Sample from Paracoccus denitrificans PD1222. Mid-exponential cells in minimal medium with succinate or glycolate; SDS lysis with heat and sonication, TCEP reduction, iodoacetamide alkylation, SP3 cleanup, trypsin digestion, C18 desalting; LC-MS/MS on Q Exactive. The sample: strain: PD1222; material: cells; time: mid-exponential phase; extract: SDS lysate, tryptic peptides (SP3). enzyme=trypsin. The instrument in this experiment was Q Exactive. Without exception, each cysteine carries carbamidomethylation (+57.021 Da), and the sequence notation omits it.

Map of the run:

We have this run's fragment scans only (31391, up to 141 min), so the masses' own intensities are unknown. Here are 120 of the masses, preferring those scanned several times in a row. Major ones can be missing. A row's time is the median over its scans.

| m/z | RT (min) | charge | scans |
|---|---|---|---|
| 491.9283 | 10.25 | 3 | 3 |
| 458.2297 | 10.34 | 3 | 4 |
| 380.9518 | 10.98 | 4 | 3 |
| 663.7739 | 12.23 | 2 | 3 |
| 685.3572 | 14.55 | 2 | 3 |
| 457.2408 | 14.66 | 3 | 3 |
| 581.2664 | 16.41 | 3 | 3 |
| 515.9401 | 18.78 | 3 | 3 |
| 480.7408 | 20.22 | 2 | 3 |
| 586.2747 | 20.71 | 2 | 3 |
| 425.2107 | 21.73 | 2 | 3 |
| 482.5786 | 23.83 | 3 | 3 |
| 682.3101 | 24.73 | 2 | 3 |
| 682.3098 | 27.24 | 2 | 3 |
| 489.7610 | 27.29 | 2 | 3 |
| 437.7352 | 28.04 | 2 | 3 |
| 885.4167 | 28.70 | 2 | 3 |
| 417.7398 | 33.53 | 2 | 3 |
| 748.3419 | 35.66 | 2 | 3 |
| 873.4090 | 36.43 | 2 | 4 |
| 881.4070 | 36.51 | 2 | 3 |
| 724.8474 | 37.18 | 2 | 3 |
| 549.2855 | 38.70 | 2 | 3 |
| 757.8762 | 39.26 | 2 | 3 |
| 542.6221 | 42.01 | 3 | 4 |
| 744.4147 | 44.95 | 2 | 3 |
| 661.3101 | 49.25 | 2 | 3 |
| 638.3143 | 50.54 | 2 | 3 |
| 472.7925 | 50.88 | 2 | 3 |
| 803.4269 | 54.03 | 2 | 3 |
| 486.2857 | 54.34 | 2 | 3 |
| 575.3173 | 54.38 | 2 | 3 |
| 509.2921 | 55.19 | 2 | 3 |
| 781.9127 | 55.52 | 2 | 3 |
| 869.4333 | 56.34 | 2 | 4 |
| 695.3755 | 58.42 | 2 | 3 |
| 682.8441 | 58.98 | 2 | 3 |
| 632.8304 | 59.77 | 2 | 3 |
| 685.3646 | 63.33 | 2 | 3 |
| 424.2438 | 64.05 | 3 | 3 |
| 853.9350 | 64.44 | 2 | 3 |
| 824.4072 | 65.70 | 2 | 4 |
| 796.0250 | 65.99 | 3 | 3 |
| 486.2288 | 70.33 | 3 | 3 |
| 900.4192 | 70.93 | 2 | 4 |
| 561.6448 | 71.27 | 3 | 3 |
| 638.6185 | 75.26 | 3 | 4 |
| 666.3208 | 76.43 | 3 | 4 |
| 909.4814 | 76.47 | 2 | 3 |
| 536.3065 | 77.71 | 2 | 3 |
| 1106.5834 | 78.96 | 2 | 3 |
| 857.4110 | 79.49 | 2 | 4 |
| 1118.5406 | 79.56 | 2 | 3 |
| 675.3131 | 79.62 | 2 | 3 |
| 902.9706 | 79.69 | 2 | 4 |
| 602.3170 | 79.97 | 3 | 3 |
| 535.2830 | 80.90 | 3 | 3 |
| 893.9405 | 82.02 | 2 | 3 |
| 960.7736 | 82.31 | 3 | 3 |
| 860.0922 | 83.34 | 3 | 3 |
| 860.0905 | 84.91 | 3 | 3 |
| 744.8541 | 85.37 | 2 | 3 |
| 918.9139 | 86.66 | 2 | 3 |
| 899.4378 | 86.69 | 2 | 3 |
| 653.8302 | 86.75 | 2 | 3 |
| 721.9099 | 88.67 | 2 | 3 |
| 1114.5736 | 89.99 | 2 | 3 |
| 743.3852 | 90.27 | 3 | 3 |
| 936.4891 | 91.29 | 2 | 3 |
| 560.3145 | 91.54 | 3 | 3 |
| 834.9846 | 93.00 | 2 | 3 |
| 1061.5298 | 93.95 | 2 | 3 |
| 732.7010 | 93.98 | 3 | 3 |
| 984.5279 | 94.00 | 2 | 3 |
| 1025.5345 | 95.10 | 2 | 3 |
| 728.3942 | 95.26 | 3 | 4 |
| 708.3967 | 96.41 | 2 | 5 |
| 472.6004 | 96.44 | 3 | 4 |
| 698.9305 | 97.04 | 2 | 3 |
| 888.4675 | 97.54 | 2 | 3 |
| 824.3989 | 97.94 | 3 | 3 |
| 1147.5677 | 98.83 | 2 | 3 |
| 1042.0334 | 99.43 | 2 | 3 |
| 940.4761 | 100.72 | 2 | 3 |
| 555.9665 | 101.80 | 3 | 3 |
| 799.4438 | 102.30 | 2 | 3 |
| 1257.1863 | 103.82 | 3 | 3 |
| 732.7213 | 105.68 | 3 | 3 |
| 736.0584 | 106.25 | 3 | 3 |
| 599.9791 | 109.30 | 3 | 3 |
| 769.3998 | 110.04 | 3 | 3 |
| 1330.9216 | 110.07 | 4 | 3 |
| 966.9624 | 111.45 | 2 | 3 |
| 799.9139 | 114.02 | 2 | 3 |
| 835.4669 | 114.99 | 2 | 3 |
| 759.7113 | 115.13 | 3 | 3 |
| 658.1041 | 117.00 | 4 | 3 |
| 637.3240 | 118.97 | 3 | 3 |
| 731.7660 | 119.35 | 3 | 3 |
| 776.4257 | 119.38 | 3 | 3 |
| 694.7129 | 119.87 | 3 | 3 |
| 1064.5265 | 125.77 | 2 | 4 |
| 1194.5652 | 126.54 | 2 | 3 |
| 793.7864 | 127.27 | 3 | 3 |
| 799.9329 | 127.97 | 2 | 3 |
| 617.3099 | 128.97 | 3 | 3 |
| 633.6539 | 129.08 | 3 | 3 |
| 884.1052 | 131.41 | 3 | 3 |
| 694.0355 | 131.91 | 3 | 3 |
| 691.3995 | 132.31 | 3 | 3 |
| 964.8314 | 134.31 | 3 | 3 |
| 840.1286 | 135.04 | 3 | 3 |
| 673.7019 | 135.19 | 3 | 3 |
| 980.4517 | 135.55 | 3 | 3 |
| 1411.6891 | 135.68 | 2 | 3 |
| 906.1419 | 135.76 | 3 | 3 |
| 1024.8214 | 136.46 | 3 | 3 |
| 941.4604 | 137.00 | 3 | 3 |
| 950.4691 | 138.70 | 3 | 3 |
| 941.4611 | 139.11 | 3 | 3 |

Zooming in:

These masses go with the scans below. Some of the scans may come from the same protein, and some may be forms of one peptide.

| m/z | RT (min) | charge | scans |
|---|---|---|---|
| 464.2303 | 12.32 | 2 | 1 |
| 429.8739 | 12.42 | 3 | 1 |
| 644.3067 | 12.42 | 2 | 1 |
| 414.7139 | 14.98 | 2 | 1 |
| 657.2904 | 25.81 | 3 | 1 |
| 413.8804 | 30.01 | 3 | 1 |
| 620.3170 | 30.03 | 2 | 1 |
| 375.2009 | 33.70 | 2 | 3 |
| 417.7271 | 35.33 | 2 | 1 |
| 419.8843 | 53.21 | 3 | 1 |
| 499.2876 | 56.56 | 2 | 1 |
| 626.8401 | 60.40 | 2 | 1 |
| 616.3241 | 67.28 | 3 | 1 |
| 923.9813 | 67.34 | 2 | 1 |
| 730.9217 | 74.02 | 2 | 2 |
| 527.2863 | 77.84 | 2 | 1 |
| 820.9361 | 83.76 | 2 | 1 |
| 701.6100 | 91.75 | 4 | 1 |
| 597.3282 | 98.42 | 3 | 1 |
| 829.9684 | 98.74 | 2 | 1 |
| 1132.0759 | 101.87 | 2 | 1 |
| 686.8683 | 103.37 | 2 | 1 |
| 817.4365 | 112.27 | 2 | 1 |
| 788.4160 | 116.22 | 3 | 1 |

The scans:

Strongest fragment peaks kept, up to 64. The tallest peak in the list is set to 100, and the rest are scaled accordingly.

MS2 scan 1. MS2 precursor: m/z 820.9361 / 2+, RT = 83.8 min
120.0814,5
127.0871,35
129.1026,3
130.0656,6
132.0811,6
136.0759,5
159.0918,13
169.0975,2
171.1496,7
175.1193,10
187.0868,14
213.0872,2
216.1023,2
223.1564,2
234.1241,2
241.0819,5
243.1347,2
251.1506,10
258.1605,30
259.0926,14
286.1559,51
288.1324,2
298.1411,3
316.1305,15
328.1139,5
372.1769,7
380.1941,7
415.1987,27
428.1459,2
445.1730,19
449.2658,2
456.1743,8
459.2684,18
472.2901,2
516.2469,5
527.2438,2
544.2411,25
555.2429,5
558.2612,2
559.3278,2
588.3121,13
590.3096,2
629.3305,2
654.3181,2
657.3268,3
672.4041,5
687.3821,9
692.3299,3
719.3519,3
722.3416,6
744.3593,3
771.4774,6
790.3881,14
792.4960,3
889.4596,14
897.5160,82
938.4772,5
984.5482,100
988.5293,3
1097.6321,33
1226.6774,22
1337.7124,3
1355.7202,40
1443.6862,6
Marked peaks:
mz,ion
175.12,y1 +R
459.27,y4 +GQV
588.31,y5 +E
687.38,y6 +V
897.52,y8 +PL
449.27,y8 2+
984.55,y9 +S
1097.63,y10 +I
1226.68,y11 +E
1355.72,y12 +E
286.16,b2 +VW
415.20,b3 +E
544.24,b4 +E
657.33,b5 +I
744.36,b6 +S
1337.71,y12-H2O
258.16,a2
516.25,a4
629.33,a5
241.08,internal-EE-H2O
243.13,internal-EI
259.09,internal-EE
288.13,internal-WE-CO
316.13,internal-WE
372.18,internal-EEI
445.17,internal-WEE
558.26,internal-WEEI
159.09,immonium W
Ranked matches: {"VWEEISPLVEGQVR": 0.99}
Protein: Peptidase M24 (Pden_2193, A1B441)

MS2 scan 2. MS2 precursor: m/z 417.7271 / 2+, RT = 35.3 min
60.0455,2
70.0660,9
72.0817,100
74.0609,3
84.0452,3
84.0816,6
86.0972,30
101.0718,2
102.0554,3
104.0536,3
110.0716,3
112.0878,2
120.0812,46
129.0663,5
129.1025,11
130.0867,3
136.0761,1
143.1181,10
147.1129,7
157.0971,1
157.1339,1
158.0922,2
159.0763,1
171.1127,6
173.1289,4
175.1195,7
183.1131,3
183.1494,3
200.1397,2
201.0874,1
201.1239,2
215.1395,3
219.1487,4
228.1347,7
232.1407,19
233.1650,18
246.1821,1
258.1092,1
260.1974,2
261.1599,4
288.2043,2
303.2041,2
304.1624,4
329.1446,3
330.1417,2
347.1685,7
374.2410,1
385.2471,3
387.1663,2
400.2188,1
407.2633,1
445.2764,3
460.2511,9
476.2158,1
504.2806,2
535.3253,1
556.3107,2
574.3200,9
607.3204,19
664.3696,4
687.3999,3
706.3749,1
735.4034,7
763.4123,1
Marked peaks:
mz,ion
175.12,y1 +R
232.14,y2 +G
347.17,y3 +D
460.25,y4 +I
607.32,y5 +F
304.16,y5 2+
763.41,y7 +GV
129.07,b2 +AG
228.13,b3 +V
158.09,y1-NH3
330.14,y3-NH3
101.07,a2
200.14,a3
129.10,internal-GV-CO
157.10,internal-GV
233.17,internal-FI-CO
261.16,internal-FI
72.08,immonium V
86.10,immonium L/I
112.09,immonium R-NH3
120.08,immonium F
Ranked matches: {"AGVFIDGR": 0.99}
Protein: Peptidase M24 (Pden_2193, A1B441)
Probable co-eluting peptide: VAEQFLK/2 at m/z 417.74, with y1 147.11, b2 171.11, y2 260.20, y3 407.26, y4 535.33, y5 664.37, y6 735.40

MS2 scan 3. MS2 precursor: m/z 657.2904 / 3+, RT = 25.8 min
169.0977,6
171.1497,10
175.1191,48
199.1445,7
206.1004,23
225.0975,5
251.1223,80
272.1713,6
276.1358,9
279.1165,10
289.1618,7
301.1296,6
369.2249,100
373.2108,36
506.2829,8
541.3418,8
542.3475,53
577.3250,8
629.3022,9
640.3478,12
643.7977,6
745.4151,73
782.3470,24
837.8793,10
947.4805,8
Marked peaks:
mz,ion
175.12,y1 +R
272.17,y2 +P
369.22,y3 +P
506.28,y4 +H
577.33,y5 +A
289.16,y5 2+
745.42,y7 +PA
373.21,y7 2+
947.48,y9 +SD
643.80,y12 2+ +DSH
782.35,y14 2+ +NY
279.12,b2 +MF
837.88,y15-NH3 2+
251.12,a2
169.10,internal-PA
225.10,internal-SH
276.14,internal-FQ
Ranked matches: {"MFQNYDSHSDPAAHPPR": 0.99}
Protein: Peptidase M24 (Pden_2193, A1B441)

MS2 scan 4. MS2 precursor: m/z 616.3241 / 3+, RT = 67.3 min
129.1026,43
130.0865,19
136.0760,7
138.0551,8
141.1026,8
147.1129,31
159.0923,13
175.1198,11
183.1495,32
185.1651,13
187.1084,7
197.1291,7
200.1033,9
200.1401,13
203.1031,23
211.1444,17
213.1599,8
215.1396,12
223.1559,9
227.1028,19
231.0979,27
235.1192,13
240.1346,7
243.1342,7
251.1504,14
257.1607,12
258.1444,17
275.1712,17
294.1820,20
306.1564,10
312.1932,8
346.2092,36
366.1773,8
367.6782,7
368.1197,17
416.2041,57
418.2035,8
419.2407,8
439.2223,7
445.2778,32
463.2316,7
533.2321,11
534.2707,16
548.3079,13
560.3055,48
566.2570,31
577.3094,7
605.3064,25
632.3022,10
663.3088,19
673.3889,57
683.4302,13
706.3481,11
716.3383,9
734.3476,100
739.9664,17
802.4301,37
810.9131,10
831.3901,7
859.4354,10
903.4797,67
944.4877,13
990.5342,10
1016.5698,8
Marked peaks:
mz,ion
147.11,y1 +K
275.17,y2 +Q
346.21,y3 +A
445.28,y4 +V
560.31,y5 +D
673.39,y6 +I
802.43,y7 +E
903.48,y8 +T
1016.57,y9 +L
306.16,b3 +APH
419.24,b4 +L
534.27,b5 +D
605.31,b6 +A
734.35,b7 +E
367.68,b7 2+
416.20,b8 2+ +P
944.49,b9 +L
129.10,y1-H2O
130.09,y1-NH3
257.16,y2-H2O
258.14,y2-NH3
548.31,y10-H2O 2+
706.35,y13-NH3 2+
716.34,b7-H2O
141.10,a2
577.31,a6
183.15,internal-PL-CO
197.13,internal-LT-H2O
200.10,internal-AQ
203.10,internal-TE-CO
211.14,internal-PL
215.14,internal-LT
223.16,internal-HL-CO
227.10,internal-EP
231.10,internal-TE
235.12,internal-PH
243.13,internal-EI
251.15,internal-HL
294.18,internal-PLT-H2O
312.19,internal-PLT
366.18,internal-HLD
463.23,internal-PHLD
663.31,internal-PHLDAE
Ranked matches: {"APHLDAEPLTEIDVAQK": 0.99}
Protein: Peptidase M24 (Pden_2193, A1B441)

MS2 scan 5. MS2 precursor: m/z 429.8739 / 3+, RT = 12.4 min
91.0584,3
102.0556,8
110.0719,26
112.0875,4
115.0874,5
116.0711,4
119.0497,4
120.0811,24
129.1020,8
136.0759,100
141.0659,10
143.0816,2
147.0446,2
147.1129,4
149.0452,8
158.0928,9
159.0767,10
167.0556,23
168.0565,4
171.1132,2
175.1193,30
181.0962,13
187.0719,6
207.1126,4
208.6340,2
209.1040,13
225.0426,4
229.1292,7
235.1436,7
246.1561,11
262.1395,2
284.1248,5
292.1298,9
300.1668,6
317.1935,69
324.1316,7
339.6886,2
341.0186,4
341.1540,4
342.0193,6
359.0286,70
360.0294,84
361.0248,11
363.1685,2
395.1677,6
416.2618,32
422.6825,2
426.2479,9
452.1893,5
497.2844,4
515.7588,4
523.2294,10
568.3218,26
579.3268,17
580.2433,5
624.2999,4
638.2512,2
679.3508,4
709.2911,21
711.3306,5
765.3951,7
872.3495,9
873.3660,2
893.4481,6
Marked peaks:
mz,ion
175.12,y1 +R
246.16,y2 +A
317.19,y3 +A
416.26,y4 +V
208.63,y4 2+
579.33,y5 +Y
765.40,y7 +GE
893.45,y8 +Q
515.76,y9 2+ +H
187.07,b2 +AD
395.17,b4 +AH
523.23,b5 +Q
580.24,b6 +G
709.29,b7 +E
872.35,b8 +Y
158.09,y1-NH3
229.13,y2-NH3
300.17,y3-NH3
159.08,a2
115.09,internal-AA-CO
143.08,internal-AA
171.11,internal-VA
209.10,internal-AH
324.13,internal-DAH
452.19,internal-DAHQ
102.06,immonium E
110.07,immonium H
112.09,immonium R-NH3
136.08,immonium Y
Ranked matches: {"ADAHQGEYVAAR": 0.99}
Protein: Peptidase M24 (Pden_2193, A1B441)

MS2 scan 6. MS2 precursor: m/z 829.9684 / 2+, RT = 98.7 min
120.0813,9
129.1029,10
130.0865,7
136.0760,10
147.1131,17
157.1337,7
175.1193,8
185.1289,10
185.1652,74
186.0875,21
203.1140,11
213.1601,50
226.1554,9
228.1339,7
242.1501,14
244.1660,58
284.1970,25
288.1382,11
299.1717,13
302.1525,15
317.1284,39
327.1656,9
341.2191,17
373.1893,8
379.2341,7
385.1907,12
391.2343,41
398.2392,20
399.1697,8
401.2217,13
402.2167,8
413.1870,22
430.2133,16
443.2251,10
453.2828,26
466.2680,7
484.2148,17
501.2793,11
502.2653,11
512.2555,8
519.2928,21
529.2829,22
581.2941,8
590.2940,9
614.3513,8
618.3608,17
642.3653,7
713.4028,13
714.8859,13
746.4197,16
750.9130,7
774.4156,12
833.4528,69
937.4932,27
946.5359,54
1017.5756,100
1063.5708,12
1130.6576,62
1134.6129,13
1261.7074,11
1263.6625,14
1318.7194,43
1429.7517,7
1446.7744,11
Marked peaks:
mz,ion
147.11,y1 +K
244.17,y2 +P
391.23,y3 +F
519.29,y4 +Q
618.36,y5 +V
746.42,y6 +Q
833.45,y7 +S
946.54,y8 +I
1017.58,y9 +A
1130.66,y10 +I
1261.71,y11 +M
1318.72,y12 +G
1446.77,y13 +Q
213.16,b2 +VL
341.22,b3 +Q
398.24,b4 +G
529.28,b5 +M
642.37,b6 +I
713.40,b7 +A
129.10,y1-H2O
130.09,y1-NH3
226.16,y2-H2O
501.28,y4-H2O
502.27,y4-NH3
1429.75,y13-NH3
714.89,y13-H2O 2+
512.26,b5-NH3
185.17,a2
157.13,internal-IA-CO
185.13,internal-IA
186.09,internal-QG
228.13,internal-QV
242.15,internal-LQ
299.17,internal-LQG
302.15,internal-GMI
317.13,internal-QGM
373.19,internal-QFP
430.21,internal-LQGM
443.23,internal-SQVQ
120.08,immonium F
Ranked matches: {"VLQGMIAISQVQFPK": 0.99}
Protein: Peptidase M24 (Pden_2193, A1B441)
Probable co-eluting peptide: VIAIEAGQAIIDVGYK/2 at m/z 830.47, with b3 284.20, y4 466.27, y5 581.29, y11 1134.61, y12 1263.66

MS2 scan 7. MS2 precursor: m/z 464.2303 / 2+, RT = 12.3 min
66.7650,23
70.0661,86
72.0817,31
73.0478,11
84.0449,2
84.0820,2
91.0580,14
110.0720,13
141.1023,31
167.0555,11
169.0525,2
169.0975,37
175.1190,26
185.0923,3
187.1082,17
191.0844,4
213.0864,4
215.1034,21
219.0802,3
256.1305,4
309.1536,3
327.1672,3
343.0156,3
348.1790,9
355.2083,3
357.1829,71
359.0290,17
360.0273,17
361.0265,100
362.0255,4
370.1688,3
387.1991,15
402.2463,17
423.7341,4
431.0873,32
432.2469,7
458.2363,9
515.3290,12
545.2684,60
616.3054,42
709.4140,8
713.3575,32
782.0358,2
Marked peaks:
mz,ion
175.12,y1 +R
387.20,y3 +PD
458.24,y4 +A
545.27,y5 +S
616.31,y6 +A
713.36,y7 +P
357.18,y7 2+
215.10,b2 +VD
370.17,y3-NH3
348.18,y7-H2O 2+
187.11,a2
141.10,internal-PA-CO
169.10,internal-PA
185.09,internal-DP-CO
213.09,internal-DP
256.13,internal-PAS
327.17,internal-PASA
70.07,immonium P
72.08,immonium V
Ranked matches: {"VDPASAPDR": 0.99}
Protein: Peptidase M24 (Pden_2193, A1B441)

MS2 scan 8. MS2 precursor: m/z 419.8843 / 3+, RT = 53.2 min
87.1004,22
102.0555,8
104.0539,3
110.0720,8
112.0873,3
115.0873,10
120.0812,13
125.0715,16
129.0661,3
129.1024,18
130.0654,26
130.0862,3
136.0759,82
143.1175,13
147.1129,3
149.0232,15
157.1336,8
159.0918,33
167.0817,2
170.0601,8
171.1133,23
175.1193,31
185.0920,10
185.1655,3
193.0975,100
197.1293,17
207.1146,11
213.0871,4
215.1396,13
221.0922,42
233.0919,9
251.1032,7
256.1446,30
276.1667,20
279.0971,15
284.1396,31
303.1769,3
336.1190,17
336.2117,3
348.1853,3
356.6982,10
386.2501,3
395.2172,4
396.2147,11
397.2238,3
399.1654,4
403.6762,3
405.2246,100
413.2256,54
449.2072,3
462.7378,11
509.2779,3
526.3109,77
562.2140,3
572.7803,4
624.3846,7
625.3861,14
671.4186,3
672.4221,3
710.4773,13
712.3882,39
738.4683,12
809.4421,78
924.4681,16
Marked peaks:
mz,ion
175.12,y1 +R
276.17,y2 +T
413.23,y3 +H
207.11,y3 2+
526.31,y4 +L
712.39,y5 +W
356.70,y5 2+
809.44,y6 +P
405.22,y6 2+
924.47,y7 +D
462.74,y7 2+
572.78,y9 2+ +GY
171.11,b2 +IG
449.21,b4 +YD
395.22,y3-H2O
509.28,y4-NH3
348.19,y5-NH3 2+
396.21,y6-H2O 2+
143.12,a2
185.09,internal-DP-CO
193.10,internal-GY-CO
213.09,internal-DP
221.09,internal-GY
251.10,internal-YD-CO
256.14,internal-PW-CO
279.10,internal-YD
284.14,internal-PW
336.12,internal-GYD
397.22,internal-PWL
399.17,internal-DPW
110.07,immonium H
112.09,immonium R-NH3
136.08,immonium Y
159.09,immonium W
Ranked matches: {"IGYDPWLHTR": 0.99}
Protein: Peptidase M24 (Pden_2193, A1B441)

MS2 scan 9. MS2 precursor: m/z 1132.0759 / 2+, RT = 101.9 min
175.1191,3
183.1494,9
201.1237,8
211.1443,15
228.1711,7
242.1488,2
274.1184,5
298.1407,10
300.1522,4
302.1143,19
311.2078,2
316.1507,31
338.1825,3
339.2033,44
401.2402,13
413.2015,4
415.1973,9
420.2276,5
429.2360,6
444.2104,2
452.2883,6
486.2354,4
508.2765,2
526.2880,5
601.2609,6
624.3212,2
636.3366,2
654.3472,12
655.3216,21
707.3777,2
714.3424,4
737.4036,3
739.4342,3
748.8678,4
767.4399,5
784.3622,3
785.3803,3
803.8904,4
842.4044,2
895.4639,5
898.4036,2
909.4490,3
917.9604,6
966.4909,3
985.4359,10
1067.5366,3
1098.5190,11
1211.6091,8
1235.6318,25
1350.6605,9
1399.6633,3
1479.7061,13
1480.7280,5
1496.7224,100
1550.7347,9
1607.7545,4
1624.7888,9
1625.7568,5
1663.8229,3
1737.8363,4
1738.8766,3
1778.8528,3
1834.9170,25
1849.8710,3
Marked peaks:
mz,ion
175.12,y1 +R
338.18,y2 +Y
655.32,y5 +PGY
784.36,y6 +E
898.40,y7 +N
985.44,y8 +S
1098.52,y9 +L
1211.61,y10 +I
1399.66,y12 +GM
1496.72,y13 +P
748.87,y13 2+
1624.79,y14 +Q
1834.92,y16 +PL
917.96,y16 2+
201.12,b2 +IS
316.15,b3 +D
429.24,b4 +I
526.29,b5 +P
767.44,b7 +LQ
1479.71,y13-NH3
1607.75,y14-NH3
803.89,y14-H2O 2+
909.45,y16-NH3 2+
298.14,b3-H2O
508.28,b5-H2O
401.24,a4
739.43,a7
183.15,internal-IP-CO
211.14,internal-IP
242.15,internal-LQ
339.20,internal-PLQ
413.20,internal-SDIP
444.21,internal-LSNE
452.29,internal-IPLQ
624.32,internal-PLQPGM
Ranked matches: {"ISDIPLQPGMILSNEPGYYR": 0.99}
Protein: Peptidase M24 (Pden_2193, A1B441)
Probable co-eluting peptide: DWIADLAEDPATASTTSVCLK/2 at m/z 1132.54, with b2 302.11, b3 415.20, y3 420.23, b4 486.24, b5 601.26, y6 707.38, b6 714.34, b7 785.38, y9 966.49, y10 1067.54, y12 1235.63, y13 1350.66, y15 1550.73, y16 1663.82, y17 1778.85

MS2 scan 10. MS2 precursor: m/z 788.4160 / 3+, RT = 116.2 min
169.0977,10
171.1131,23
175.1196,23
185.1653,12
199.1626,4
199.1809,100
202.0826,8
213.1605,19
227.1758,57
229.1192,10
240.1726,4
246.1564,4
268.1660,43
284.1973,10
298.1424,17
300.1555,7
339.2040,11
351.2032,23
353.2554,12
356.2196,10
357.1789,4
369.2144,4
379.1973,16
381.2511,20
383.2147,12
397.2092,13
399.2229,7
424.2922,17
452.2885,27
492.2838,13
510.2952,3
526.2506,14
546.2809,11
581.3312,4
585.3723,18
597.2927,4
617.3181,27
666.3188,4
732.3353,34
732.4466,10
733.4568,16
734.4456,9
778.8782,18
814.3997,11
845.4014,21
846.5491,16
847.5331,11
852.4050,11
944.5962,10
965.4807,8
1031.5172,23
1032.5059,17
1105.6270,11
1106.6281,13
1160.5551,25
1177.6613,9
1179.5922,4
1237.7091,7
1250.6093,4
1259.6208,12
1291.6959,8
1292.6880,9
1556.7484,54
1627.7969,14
Marked peaks:
mz,ion
175.12,y1 +R
246.16,y2 +A
383.21,y3 +H
546.28,y4 +Y
617.32,y5 +A
732.34,y6 +D
1031.52,y8 +WL
1160.56,y9 +E
1259.62,y10 +V
1556.75,y13 +PAE
778.88,y13 2+
1627.80,y14 +A
814.40,y14 2+
227.18,b2 +LI
356.22,b3 +E
510.30,b5 +PG
492.28,b5-H2O
199.18,a2
169.10,internal-AP
229.12,internal-EV
268.17,internal-PGL
298.14,internal-PAE
300.16,internal-AEV
381.25,internal-PGLL
397.21,internal-IEPG
452.29,internal-PGLLA
526.25,internal-PAEVE
Ranked matches: {"LIEPGLLAPAEVEWLDAYHAR": 0.99}
Protein: Peptidase M24 (Pden_2193, A1B441)
Probable co-eluting peptide: AVLDACVLFPTVLR/2 at m/z 787.44, with b2 171.11, b3 284.20, b4 399.22, y5 585.37, y6 732.45, y8 944.60

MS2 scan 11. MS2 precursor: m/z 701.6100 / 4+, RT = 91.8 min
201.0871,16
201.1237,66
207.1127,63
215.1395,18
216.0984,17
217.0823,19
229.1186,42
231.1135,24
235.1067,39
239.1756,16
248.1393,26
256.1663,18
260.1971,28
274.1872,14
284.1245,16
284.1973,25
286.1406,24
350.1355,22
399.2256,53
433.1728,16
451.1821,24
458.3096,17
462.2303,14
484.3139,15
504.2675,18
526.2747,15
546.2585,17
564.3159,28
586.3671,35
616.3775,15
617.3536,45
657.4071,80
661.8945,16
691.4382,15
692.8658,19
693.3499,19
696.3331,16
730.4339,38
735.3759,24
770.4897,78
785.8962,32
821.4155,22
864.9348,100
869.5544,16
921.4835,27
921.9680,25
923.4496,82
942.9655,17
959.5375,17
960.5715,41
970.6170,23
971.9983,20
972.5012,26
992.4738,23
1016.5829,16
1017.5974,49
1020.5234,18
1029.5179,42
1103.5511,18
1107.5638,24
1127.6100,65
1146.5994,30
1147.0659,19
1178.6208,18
Marked peaks:
mz,ion
526.27,y4
923.45,y7 +PHY
462.23,y7 2+
1107.56,y9 +AI
1178.62,y10 +A
735.38,y13 2+ +GPH
785.90,y14 2+ +T
821.42,y15 2+ +A
864.93,y16 2+ +S
921.48,y17 2+ +I
972.00,y18 2+ +T
1029.52,y19 2+ +D
284.20,b3 +GIL
399.23,b4 +D
1020.52,y19-H2O 2+
256.17,internal-AAI
350.14,internal-SFD
451.18,internal-SFDT
972.50,y18 2+ 13C
Ranked matches: {"GILDISFDTISATGPHAAIPHYHVDR": 0.99}
Protein: Peptidase M24 (Pden_2193, A1B441)

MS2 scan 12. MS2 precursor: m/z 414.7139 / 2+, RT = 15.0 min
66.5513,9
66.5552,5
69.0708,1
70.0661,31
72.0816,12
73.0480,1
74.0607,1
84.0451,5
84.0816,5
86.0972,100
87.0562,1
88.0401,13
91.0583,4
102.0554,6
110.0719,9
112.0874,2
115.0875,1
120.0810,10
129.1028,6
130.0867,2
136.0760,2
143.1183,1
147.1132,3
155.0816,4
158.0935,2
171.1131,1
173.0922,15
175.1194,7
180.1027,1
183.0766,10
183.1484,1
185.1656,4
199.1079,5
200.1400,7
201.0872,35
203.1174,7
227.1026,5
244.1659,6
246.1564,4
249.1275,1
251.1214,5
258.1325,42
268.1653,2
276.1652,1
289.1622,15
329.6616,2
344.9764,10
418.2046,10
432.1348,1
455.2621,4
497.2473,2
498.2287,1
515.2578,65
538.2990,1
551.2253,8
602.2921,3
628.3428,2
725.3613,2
Marked peaks:
mz,ion
175.12,y1 +R
289.16,y3 +GG
418.20,y4 +E
515.26,y5 +P
258.13,y5 2+
628.34,y6 +L
201.09,b2 +EA
158.09,y1-NH3
497.25,y5-H2O
498.23,y5-NH3
249.13,y5-H2O 2+
183.08,b2-H2O
102.06,a1
173.09,a2
199.11,internal-PE-CO
227.10,internal-PE
70.07,immonium P
84.05,immonium E-H2O
86.10,immonium L/I
112.09,immonium R-NH3
Ranked matches: {"EALPEGGR": 0.99}
Protein: Peptidase M24 (Pden_2193, A1B441)

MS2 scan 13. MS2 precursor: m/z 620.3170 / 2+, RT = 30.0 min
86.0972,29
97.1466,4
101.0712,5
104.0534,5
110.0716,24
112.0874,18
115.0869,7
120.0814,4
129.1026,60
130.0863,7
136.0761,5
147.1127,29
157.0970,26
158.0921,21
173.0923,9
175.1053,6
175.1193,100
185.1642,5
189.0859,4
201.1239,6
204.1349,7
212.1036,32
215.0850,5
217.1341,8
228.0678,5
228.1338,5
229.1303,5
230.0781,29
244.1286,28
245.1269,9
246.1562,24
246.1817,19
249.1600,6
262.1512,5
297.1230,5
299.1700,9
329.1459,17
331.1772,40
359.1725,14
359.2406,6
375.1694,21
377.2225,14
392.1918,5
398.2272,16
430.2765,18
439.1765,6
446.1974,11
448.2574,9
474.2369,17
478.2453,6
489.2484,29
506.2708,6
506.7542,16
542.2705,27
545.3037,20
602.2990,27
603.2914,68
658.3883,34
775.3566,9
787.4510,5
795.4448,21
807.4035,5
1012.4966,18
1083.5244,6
Marked peaks:
mz,ion
175.12,y1 +R
246.16,y2 +A
359.24,y3 +L
430.28,y4 +A
545.30,y5 +D
658.39,y6 +I
795.44,y7 +H
398.23,y7 2+
478.25,y8 2+ +C
1012.50,y9 +G
506.75,y9 2+
1083.52,y10 +A
542.27,y10 2+
157.10,b2 +GV
228.13,b3 +A
158.09,y1-NH3
229.13,y2-NH3
129.10,a2
86.10,immonium L/I
110.07,immonium H
112.09,immonium R-NH3
Ranked matches: {"GVAGCHIDALAR": 0.99}
Protein: Peptidase M24 (Pden_2193, A1B441)

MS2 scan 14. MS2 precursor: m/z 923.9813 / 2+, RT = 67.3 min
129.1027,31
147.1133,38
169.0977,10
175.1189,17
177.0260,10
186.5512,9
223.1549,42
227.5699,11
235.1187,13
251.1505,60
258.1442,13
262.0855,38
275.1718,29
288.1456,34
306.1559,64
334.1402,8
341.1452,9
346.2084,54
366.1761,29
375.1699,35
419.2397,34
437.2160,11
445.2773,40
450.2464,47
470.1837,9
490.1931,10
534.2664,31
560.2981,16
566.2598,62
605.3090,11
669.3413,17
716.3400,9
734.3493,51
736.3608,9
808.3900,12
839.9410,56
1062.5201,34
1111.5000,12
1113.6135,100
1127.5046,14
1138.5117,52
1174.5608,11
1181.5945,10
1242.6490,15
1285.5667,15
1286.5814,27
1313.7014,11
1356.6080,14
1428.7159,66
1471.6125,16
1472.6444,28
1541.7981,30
The same neutral mass as scan 4, at another charge and at about the same time. Shared peaks include scan 4's b5, b6, b7, y1, y2, y3, y4 and y5.
Marked peaks:
mz,ion
147.11,y1 +K
275.17,y2 +Q
346.21,y3 +A
445.28,y4 +V
560.30,y5 +D
1113.61,y10
1242.65,y11 +E
1313.70,y12 +A
1428.72,y13 +D
1541.80,y14 +L
839.94,y15 2+ +H
169.10,b2 +AP
306.16,b3 +H
419.24,b4 +L
534.27,b5 +D
605.31,b6 +A
734.35,b7 +E
1174.56,b11
129.10,y1-H2O
258.14,y2-NH3
288.15,b3-H2O
716.34,b7-H2O
223.15,internal-HL-CO
235.12,internal-PH
251.15,internal-HL
366.18,internal-HLD
437.22,internal-HLDA
669.34,internal-PLTEID
Ranked matches: {"APHLDAEPLTEIDVAQK": 0.99}
Protein: Peptidase M24 (Pden_2193, A1B441)
Probable co-eluting peptide: M(ox)NIDASSSTDSGVDFGAR/2 at m/z 923.40, with y1 175.12, b2 262.09, b3 375.17, y4 450.25, b4 490.19, y8 808.39, y11 1111.50, y13 1285.57, y14 1356.61

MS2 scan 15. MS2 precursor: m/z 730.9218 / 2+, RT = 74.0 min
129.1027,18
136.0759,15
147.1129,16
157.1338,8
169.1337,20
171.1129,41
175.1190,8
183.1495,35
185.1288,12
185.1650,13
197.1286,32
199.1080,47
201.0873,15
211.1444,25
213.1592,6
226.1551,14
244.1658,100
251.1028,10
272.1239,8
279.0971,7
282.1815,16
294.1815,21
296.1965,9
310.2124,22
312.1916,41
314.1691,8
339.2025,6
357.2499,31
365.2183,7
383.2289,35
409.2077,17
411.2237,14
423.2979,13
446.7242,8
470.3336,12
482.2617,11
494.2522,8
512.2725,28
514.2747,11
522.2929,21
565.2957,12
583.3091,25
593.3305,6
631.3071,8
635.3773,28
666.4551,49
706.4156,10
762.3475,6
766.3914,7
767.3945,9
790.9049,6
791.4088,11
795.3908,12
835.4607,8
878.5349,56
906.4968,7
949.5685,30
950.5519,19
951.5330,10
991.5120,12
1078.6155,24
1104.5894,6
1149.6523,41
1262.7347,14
Marked peaks:
mz,ion
147.11,y1 +K
244.17,y2 +P
357.25,y3 +L
470.33,y4 +I
666.46,y6 +PV
878.53,y8 +PD
949.57,y9 +A
1078.62,y10 +E
1149.65,y11 +A
1262.73,y12 +I
199.11,b2 +TP
312.19,b3 +I
383.23,b4 +A
512.27,b5 +E
583.31,b6 +A
795.39,b8 +PD
991.51,b10 +PV
1104.59,b11 +I
129.10,y1-H2O
226.16,y2-H2O
294.18,b3-H2O
365.22,b4-H2O
565.30,b6-H2O
171.11,a2
767.39,a8
157.13,internal-IA-CO
169.13,internal-PV-CO
183.15,internal-PI-CO
185.13,internal-IA
185.17,internal-VI-CO
197.13,internal-PV
201.09,internal-AE
211.14,internal-PI
213.16,internal-VI
272.12,internal-AEA
282.18,internal-PIA
310.21,internal-PVI
314.17,internal-IAE
409.21,internal-PDPV
411.22,internal-PIAE
423.30,internal-PVIL
482.26,internal-PIAEA
522.29,internal-PDPVI
635.38,internal-PDPVIL
Ranked matches: {"TPIAEAPDPVILPK": 0.99}
Protein: Peptidase M24 (Pden_2193, A1B441)

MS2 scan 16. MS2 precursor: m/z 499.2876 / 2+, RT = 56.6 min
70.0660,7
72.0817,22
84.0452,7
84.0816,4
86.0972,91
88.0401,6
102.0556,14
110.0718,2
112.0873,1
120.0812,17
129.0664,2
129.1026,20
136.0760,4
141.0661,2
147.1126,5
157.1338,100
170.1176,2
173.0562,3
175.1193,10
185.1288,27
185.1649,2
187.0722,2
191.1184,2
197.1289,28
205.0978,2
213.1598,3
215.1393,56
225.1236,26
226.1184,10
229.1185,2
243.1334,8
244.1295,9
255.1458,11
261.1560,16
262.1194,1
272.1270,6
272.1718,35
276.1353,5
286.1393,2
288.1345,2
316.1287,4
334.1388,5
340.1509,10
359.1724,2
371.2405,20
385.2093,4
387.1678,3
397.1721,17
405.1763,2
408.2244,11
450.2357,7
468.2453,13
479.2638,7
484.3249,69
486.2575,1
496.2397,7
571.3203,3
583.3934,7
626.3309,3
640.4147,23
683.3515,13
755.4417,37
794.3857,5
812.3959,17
Marked peaks:
mz,ion
175.12,y1 +R
272.17,y2 +P
371.24,y3 +V
484.32,y4 +L
583.39,y5 +V
640.41,y6 +G
755.44,y7 +D
243.13,b2 +EL
255.15,y2-NH3
225.12,b2-H2O
340.15,b3-H2O
397.17,b4-H2O
496.24,b5-H2O
102.06,a1
215.14,a2
173.06,internal-DG
185.16,internal-VL-CO
197.13,internal-VP
213.16,internal-VL
229.12,internal-LD
272.13,internal-DGV
286.14,internal-LDG
385.21,internal-LDGV
70.07,immonium P
72.08,immonium V
84.05,immonium E-H2O
86.10,immonium L/I
88.04,immonium D
112.09,immonium R-NH3
Ranked matches: {"ELDGVLVPR": 0.99}
Protein: Peptidase M24 (Pden_2193, A1B441)
Probable co-eluting peptide: AIEGFAFNK/2 at m/z 498.76, with y1 147.11, b2 185.13, y2 261.16, y3 408.22, y4 479.26, y5 626.33, y6 683.35, y7 812.40

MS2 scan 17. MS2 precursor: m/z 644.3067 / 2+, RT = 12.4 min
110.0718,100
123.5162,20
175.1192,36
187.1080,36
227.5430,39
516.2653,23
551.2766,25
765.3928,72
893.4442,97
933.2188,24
Same neutral mass as scan 5, at another charge and at about the same time. The peaks in common include scan 5's y1, y7 and y8.
Marked peaks:
mz,ion
175.12,y1 +R
765.39,y7
893.44,y8 +Q
551.28,y10 2+ +AH
110.07,immonium H
Ranked matches: {"ADAHQGEYVAAR": 0.90}
Protein: Peptidase M24 (Pden_2193, A1B441)

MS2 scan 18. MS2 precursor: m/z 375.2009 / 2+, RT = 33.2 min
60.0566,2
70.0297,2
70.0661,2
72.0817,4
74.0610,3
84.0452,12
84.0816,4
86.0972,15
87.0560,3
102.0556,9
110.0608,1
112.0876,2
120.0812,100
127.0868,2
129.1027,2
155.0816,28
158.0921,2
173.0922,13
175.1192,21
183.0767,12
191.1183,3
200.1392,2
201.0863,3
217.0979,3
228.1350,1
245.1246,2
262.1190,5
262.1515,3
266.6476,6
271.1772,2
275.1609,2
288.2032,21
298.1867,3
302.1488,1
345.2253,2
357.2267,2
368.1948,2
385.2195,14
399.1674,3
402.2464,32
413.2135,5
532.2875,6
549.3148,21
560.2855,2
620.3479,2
Marked peaks:
mz,ion
175.12,y1 +R
288.20,y2 +I
345.23,y3 +G
549.31,y5 +GF
275.16,y5 2+
620.35,y6 +A
201.09,b2 +EA
158.09,y1-NH3
271.18,y2-NH3
532.29,y5-NH3
266.65,y5-NH3 2+
183.08,b2-H2O
102.06,a1
173.09,a2
262.12,internal-GFG
84.05,immonium E-H2O
86.10,immonium L/I
112.09,immonium R-NH3
120.08,immonium F
Ranked matches: {"EAGFGIR": 0.75}

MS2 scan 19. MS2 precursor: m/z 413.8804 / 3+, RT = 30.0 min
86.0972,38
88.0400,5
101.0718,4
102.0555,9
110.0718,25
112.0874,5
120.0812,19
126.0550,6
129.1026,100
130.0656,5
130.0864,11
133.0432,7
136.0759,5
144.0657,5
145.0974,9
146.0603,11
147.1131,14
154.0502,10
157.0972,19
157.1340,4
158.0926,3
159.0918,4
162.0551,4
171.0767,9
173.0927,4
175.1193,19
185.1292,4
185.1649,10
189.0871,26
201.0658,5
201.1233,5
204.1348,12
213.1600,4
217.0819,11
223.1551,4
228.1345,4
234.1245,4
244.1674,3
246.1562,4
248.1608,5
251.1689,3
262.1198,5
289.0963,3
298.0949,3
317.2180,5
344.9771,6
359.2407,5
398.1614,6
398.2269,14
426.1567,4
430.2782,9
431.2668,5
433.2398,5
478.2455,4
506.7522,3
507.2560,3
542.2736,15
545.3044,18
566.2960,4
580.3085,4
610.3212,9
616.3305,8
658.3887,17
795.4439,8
Same neutral mass as scan 13, in a different charge state and at about the same time. Recurring here: that scan's y4, y5, y6, y7, y7 2+, y8 2+, y9 2+ and y10 2+.
Marked peaks:
mz,ion
175.12,y1 +R
246.16,y2 +A
359.24,y3 +L
430.28,y4 +A
545.30,y5 +D
658.39,y6 +I
795.44,y7 +H
398.23,y7 2+
478.25,y8 2+ +C
506.75,y9 2+ +G
542.27,y10 2+ +A
157.10,b2 +GV
228.13,b3 +A
158.09,y1-NH3
129.10,a2
157.13,internal-AL-CO
185.13,internal-AL
289.10,internal-AGC
298.09,internal-CH
426.16,internal-AGCH
86.10,immonium L/I
88.04,immonium D
110.07,immonium H
112.09,immonium R-NH3
133.04,immonium C(cam)
507.26,y9 2+ 13C
Ranked matches: {"GVAGCHIDALAR": 0.99}
Protein: Peptidase M24 (Pden_2193, A1B441)

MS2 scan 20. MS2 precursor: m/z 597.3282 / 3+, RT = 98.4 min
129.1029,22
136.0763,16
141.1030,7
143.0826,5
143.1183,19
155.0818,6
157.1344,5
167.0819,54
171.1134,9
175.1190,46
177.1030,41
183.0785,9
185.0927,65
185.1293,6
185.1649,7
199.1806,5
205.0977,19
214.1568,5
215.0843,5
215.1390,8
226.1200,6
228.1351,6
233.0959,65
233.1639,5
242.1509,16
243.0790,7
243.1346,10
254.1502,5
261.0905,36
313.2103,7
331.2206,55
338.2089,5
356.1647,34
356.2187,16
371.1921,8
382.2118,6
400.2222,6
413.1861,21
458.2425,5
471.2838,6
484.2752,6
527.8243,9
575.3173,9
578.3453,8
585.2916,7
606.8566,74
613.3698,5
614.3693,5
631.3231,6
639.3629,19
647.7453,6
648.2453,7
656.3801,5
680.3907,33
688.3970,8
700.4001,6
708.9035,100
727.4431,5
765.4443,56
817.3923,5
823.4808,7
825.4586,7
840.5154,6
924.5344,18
Marked peaks:
mz,ion
175.12,y1 +R
331.22,y2 +R
656.38,y5 +PID
471.28,y8 2+ +TLA
527.82,y9 2+ +L
578.35,y10 2+ +T
606.86,y11 2+ +G
680.39,y12 2+ +F
708.90,y13 2+ +G
765.44,y14 2+ +L
261.09,b2 +EM
313.21,y2-H2O
639.36,y5-NH3
823.48,y7-NH3
924.53,y8-NH3
243.08,b2-H2O
356.16,b3-H2O
413.19,b4-H2O
233.10,a2
143.12,internal-LG-CO
157.13,internal-LA-CO
171.11,internal-LG
177.10,internal-GF-CO
185.13,internal-LA
205.10,internal-GF
215.14,internal-TL
Ranked matches: {"EMLGFGTLTLAPIDRR": 0.99}
Protein: Peptidase M24 (Pden_2193, A1B441)

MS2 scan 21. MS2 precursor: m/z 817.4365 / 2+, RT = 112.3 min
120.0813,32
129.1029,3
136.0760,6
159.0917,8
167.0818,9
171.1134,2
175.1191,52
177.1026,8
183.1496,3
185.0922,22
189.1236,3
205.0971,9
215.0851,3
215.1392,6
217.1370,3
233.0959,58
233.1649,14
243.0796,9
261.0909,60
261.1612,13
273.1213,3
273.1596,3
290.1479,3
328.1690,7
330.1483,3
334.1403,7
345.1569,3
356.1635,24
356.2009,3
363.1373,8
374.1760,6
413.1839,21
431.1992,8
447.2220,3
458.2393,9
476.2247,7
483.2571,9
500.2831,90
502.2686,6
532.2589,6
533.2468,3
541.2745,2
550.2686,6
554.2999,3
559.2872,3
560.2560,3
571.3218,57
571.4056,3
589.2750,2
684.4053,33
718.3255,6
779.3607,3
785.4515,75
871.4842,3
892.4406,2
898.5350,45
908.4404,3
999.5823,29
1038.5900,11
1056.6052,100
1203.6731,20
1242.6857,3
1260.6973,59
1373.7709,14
Relative to scan 20, the neutral mass is about 156.10 Da lighter. Shared peaks include that scan's b2 and y1. Moved by the same mass: scan 20's y5 to 500.28 (y4 here).
Marked peaks:
mz,ion
175.12,y1 +R
290.15,y2 +D
500.28,y4 +PI
571.32,y5 +A
684.41,y6 +L
785.45,y7 +T
898.54,y8 +L
999.58,y9 +T
1056.61,y10 +G
1203.67,y11 +F
1260.70,y12 +G
1373.77,y13 +L
261.09,b2 +EM
374.18,b3 +L
431.20,b4 +G
273.12,y2-NH3
483.26,y4-NH3
1038.59,y10-H2O
1242.69,y12-H2O
243.08,b2-H2O
356.16,b3-H2O
413.18,b4-H2O
560.26,b5-H2O
718.33,b7-H2O
233.10,a2
171.11,internal-LG
177.10,internal-GF-CO
205.10,internal-GF
215.14,internal-TL
120.08,immonium F
Ranked matches: {"EMLGFGTLTLAPIDR": 0.99}
Protein: Peptidase M24 (Pden_2193, A1B441)

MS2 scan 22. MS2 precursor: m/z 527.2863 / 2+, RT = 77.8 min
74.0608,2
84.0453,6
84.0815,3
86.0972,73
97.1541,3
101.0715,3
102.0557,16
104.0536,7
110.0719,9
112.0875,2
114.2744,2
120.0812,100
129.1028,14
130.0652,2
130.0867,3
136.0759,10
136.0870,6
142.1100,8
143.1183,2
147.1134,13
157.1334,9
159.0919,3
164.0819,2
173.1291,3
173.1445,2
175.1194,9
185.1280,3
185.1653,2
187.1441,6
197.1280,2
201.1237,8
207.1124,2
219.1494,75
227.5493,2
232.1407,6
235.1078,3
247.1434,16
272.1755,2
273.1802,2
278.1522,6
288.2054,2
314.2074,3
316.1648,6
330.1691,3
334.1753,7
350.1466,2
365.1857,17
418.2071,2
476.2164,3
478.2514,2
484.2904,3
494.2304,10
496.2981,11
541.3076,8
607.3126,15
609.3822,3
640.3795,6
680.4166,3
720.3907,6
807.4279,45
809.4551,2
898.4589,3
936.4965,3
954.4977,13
Marked peaks:
mz,ion
147.11,y1 +K
278.15,y2 +M
365.19,y3 +S
494.23,y4 +E
607.31,y5 +I
720.39,y6 +L
807.43,y7 +S
954.50,y8 +F
247.14,b2 +VF
334.18,b3 +S
129.10,y1-H2O
130.09,y1-NH3
476.22,y4-H2O
936.50,y8-H2O
316.16,b3-H2O
219.15,a2
173.13,internal-SL-CO
201.12,internal-SL
207.11,internal-FS-CO
235.11,internal-FS
314.21,internal-SLI
84.05,immonium E-H2O
84.08,immonium K-NH3
86.10,immonium L/I
102.06,immonium E
104.05,immonium M
120.08,immonium F
Ranked matches: {"VFSLIESMK": 0.99}
Protein: Peptidase M24 (Pden_2193, A1B441)

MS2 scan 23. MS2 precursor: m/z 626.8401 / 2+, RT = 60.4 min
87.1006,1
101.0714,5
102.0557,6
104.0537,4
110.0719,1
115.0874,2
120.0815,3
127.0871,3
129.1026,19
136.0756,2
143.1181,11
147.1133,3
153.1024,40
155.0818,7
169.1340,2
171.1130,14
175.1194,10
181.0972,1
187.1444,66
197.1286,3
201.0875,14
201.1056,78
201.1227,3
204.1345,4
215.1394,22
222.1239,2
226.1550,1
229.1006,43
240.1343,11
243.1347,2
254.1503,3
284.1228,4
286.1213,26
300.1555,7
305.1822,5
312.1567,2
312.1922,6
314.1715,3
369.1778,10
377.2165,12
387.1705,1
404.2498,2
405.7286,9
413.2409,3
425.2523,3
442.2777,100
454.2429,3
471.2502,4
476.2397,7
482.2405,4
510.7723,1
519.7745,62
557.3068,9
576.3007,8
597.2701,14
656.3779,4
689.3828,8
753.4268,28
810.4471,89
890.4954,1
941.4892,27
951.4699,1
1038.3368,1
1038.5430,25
Marked peaks:
mz,ion
175.12,y1 +R
442.28,y4 +PAV
557.31,y5 +D
656.38,y6 +V
753.43,y7 +P
377.22,y7 2+
810.45,y8 +G
405.73,y8 2+
941.49,y9 +M
471.25,y9 2+
1038.54,y10 +P
519.77,y10 2+
215.14,b2 +TL
312.19,b3 +P
425.25,y4-NH3
510.77,y10-H2O 2+
197.13,b2-H2O
482.24,b5-H2O
187.14,a2
127.09,internal-GP-CO
143.12,internal-AV-CO
155.08,internal-GP
171.11,internal-AV
201.11,internal-PM-CO
229.10,internal-PM
254.15,internal-GPV
284.12,internal-DPA
286.12,internal-PMG
312.16,internal-PVD
369.18,internal-GPVD
597.27,internal-PMGPVD
104.05,immonium M
Ranked matches: {"TLPMGPVDPAVR": 0.99}
Protein: Peptidase M24 (Pden_2193, A1B441)
Probable co-eluting peptide: EKPGEVAEM(ox)TVIGDVTGK/3 at m/z 625.98, with y1 147.11, y2 204.13, y3 305.18, y4 404.25, y6 576.30, y7 689.38

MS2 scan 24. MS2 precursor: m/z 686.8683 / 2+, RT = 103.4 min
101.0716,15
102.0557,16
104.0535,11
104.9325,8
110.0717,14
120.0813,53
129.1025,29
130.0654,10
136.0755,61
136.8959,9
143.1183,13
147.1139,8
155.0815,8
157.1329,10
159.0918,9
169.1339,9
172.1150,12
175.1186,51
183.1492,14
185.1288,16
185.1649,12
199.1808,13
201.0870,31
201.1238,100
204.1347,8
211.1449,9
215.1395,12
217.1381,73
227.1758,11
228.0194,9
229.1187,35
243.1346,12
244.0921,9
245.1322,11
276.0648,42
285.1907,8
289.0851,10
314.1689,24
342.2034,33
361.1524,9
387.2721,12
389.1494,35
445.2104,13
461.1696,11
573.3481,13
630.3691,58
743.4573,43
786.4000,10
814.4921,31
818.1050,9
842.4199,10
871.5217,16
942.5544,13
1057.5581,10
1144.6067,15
Marked peaks:
mz,ion
175.12,y1 +R
387.27,y3 +IV
573.35,y4 +W
630.37,y5 +G
743.46,y6 +L
814.49,y7 +A
942.55,y8 +Q
1057.56,y9 +D
1144.61,y10 +S
229.12,b2 +DL
201.12,a2
101.07,immonium Q
159.09,immonium W
Ranked matches: {"DLSDQALGWIVR": 0.90}
Protein: Putative FecR (Pden_2978, A1B6B7)

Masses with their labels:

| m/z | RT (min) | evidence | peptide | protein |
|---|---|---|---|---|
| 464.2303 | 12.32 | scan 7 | VDPASAPDR | Peptidase M24 (A1B441) |
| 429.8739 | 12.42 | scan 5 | ADAHQGEYVAAR | Peptidase M24 (A1B441) |
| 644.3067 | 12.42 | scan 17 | ADAHQGEYVAAR | Peptidase M24 (A1B441) |
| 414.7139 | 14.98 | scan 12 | EALPEGGR | Peptidase M24 (A1B441) |
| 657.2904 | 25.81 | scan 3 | MFQNYDSHSDPAAHPPR | Peptidase M24 (A1B441) |
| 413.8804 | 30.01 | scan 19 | GVAGCHIDALAR | Peptidase M24 (A1B441) |
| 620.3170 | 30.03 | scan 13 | GVAGCHIDALAR | Peptidase M24 (A1B441) |
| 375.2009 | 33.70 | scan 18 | EAGFGIR (uncertain) | - |
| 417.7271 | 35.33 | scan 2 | AGVFIDGR | Peptidase M24 (A1B441) |
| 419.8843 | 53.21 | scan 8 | IGYDPWLHTR | Peptidase M24 (A1B441) |
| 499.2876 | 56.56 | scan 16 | ELDGVLVPR | Peptidase M24 (A1B441) |
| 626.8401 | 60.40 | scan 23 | TLPMGPVDPAVR | Peptidase M24 (A1B441) |
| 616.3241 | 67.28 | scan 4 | APHLDAEPLTEIDVAQK | Peptidase M24 (A1B441) |
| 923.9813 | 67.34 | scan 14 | APHLDAEPLTEIDVAQK | Peptidase M24 (A1B441) |
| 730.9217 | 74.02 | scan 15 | TPIAEAPDPVILPK | Peptidase M24 (A1B441) |
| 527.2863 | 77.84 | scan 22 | VFSLIESMK | Peptidase M24 (A1B441) |
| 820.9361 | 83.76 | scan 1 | VWEEISPLVEGQVR | Peptidase M24 (A1B441) |
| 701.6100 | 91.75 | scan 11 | GILDISFDTISATGPHAAIPHYHVDR | Peptidase M24 (A1B441) |
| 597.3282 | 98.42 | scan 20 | EMLGFGTLTLAPIDRR | Peptidase M24 (A1B441) |
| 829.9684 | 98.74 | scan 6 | VLQGMIAISQVQFPK | Peptidase M24 (A1B441) |
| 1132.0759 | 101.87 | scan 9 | ISDIPLQPGMILSNEPGYYR | Peptidase M24 (A1B441) |
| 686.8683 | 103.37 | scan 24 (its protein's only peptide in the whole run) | DLSDQALGWIVR | Putative FecR (A1B6B7) (rests on one peptide) |
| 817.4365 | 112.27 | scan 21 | EMLGFGTLTLAPIDR | Peptidase M24 (A1B441) |
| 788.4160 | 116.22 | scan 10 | LIEPGLLAPAEVEWLDAYHAR | Peptidase M24 (A1B441) |

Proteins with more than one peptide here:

- Scans 1, 2, 3, 4, 5, 6, 7, 8, 9, 10, 11, 12, 13, 14, 15, 16, 17, 19, 20, 21, 22 and 23: 19 peptides of Peptidase M24 (Pden_2193, A1B441). These scans cover residues 1-17, 29-49, 73-80, 110-127, 277-308, 341-357, 366-391, 421-432, 438-464, 498-517 and 541-591 of its 605 residues.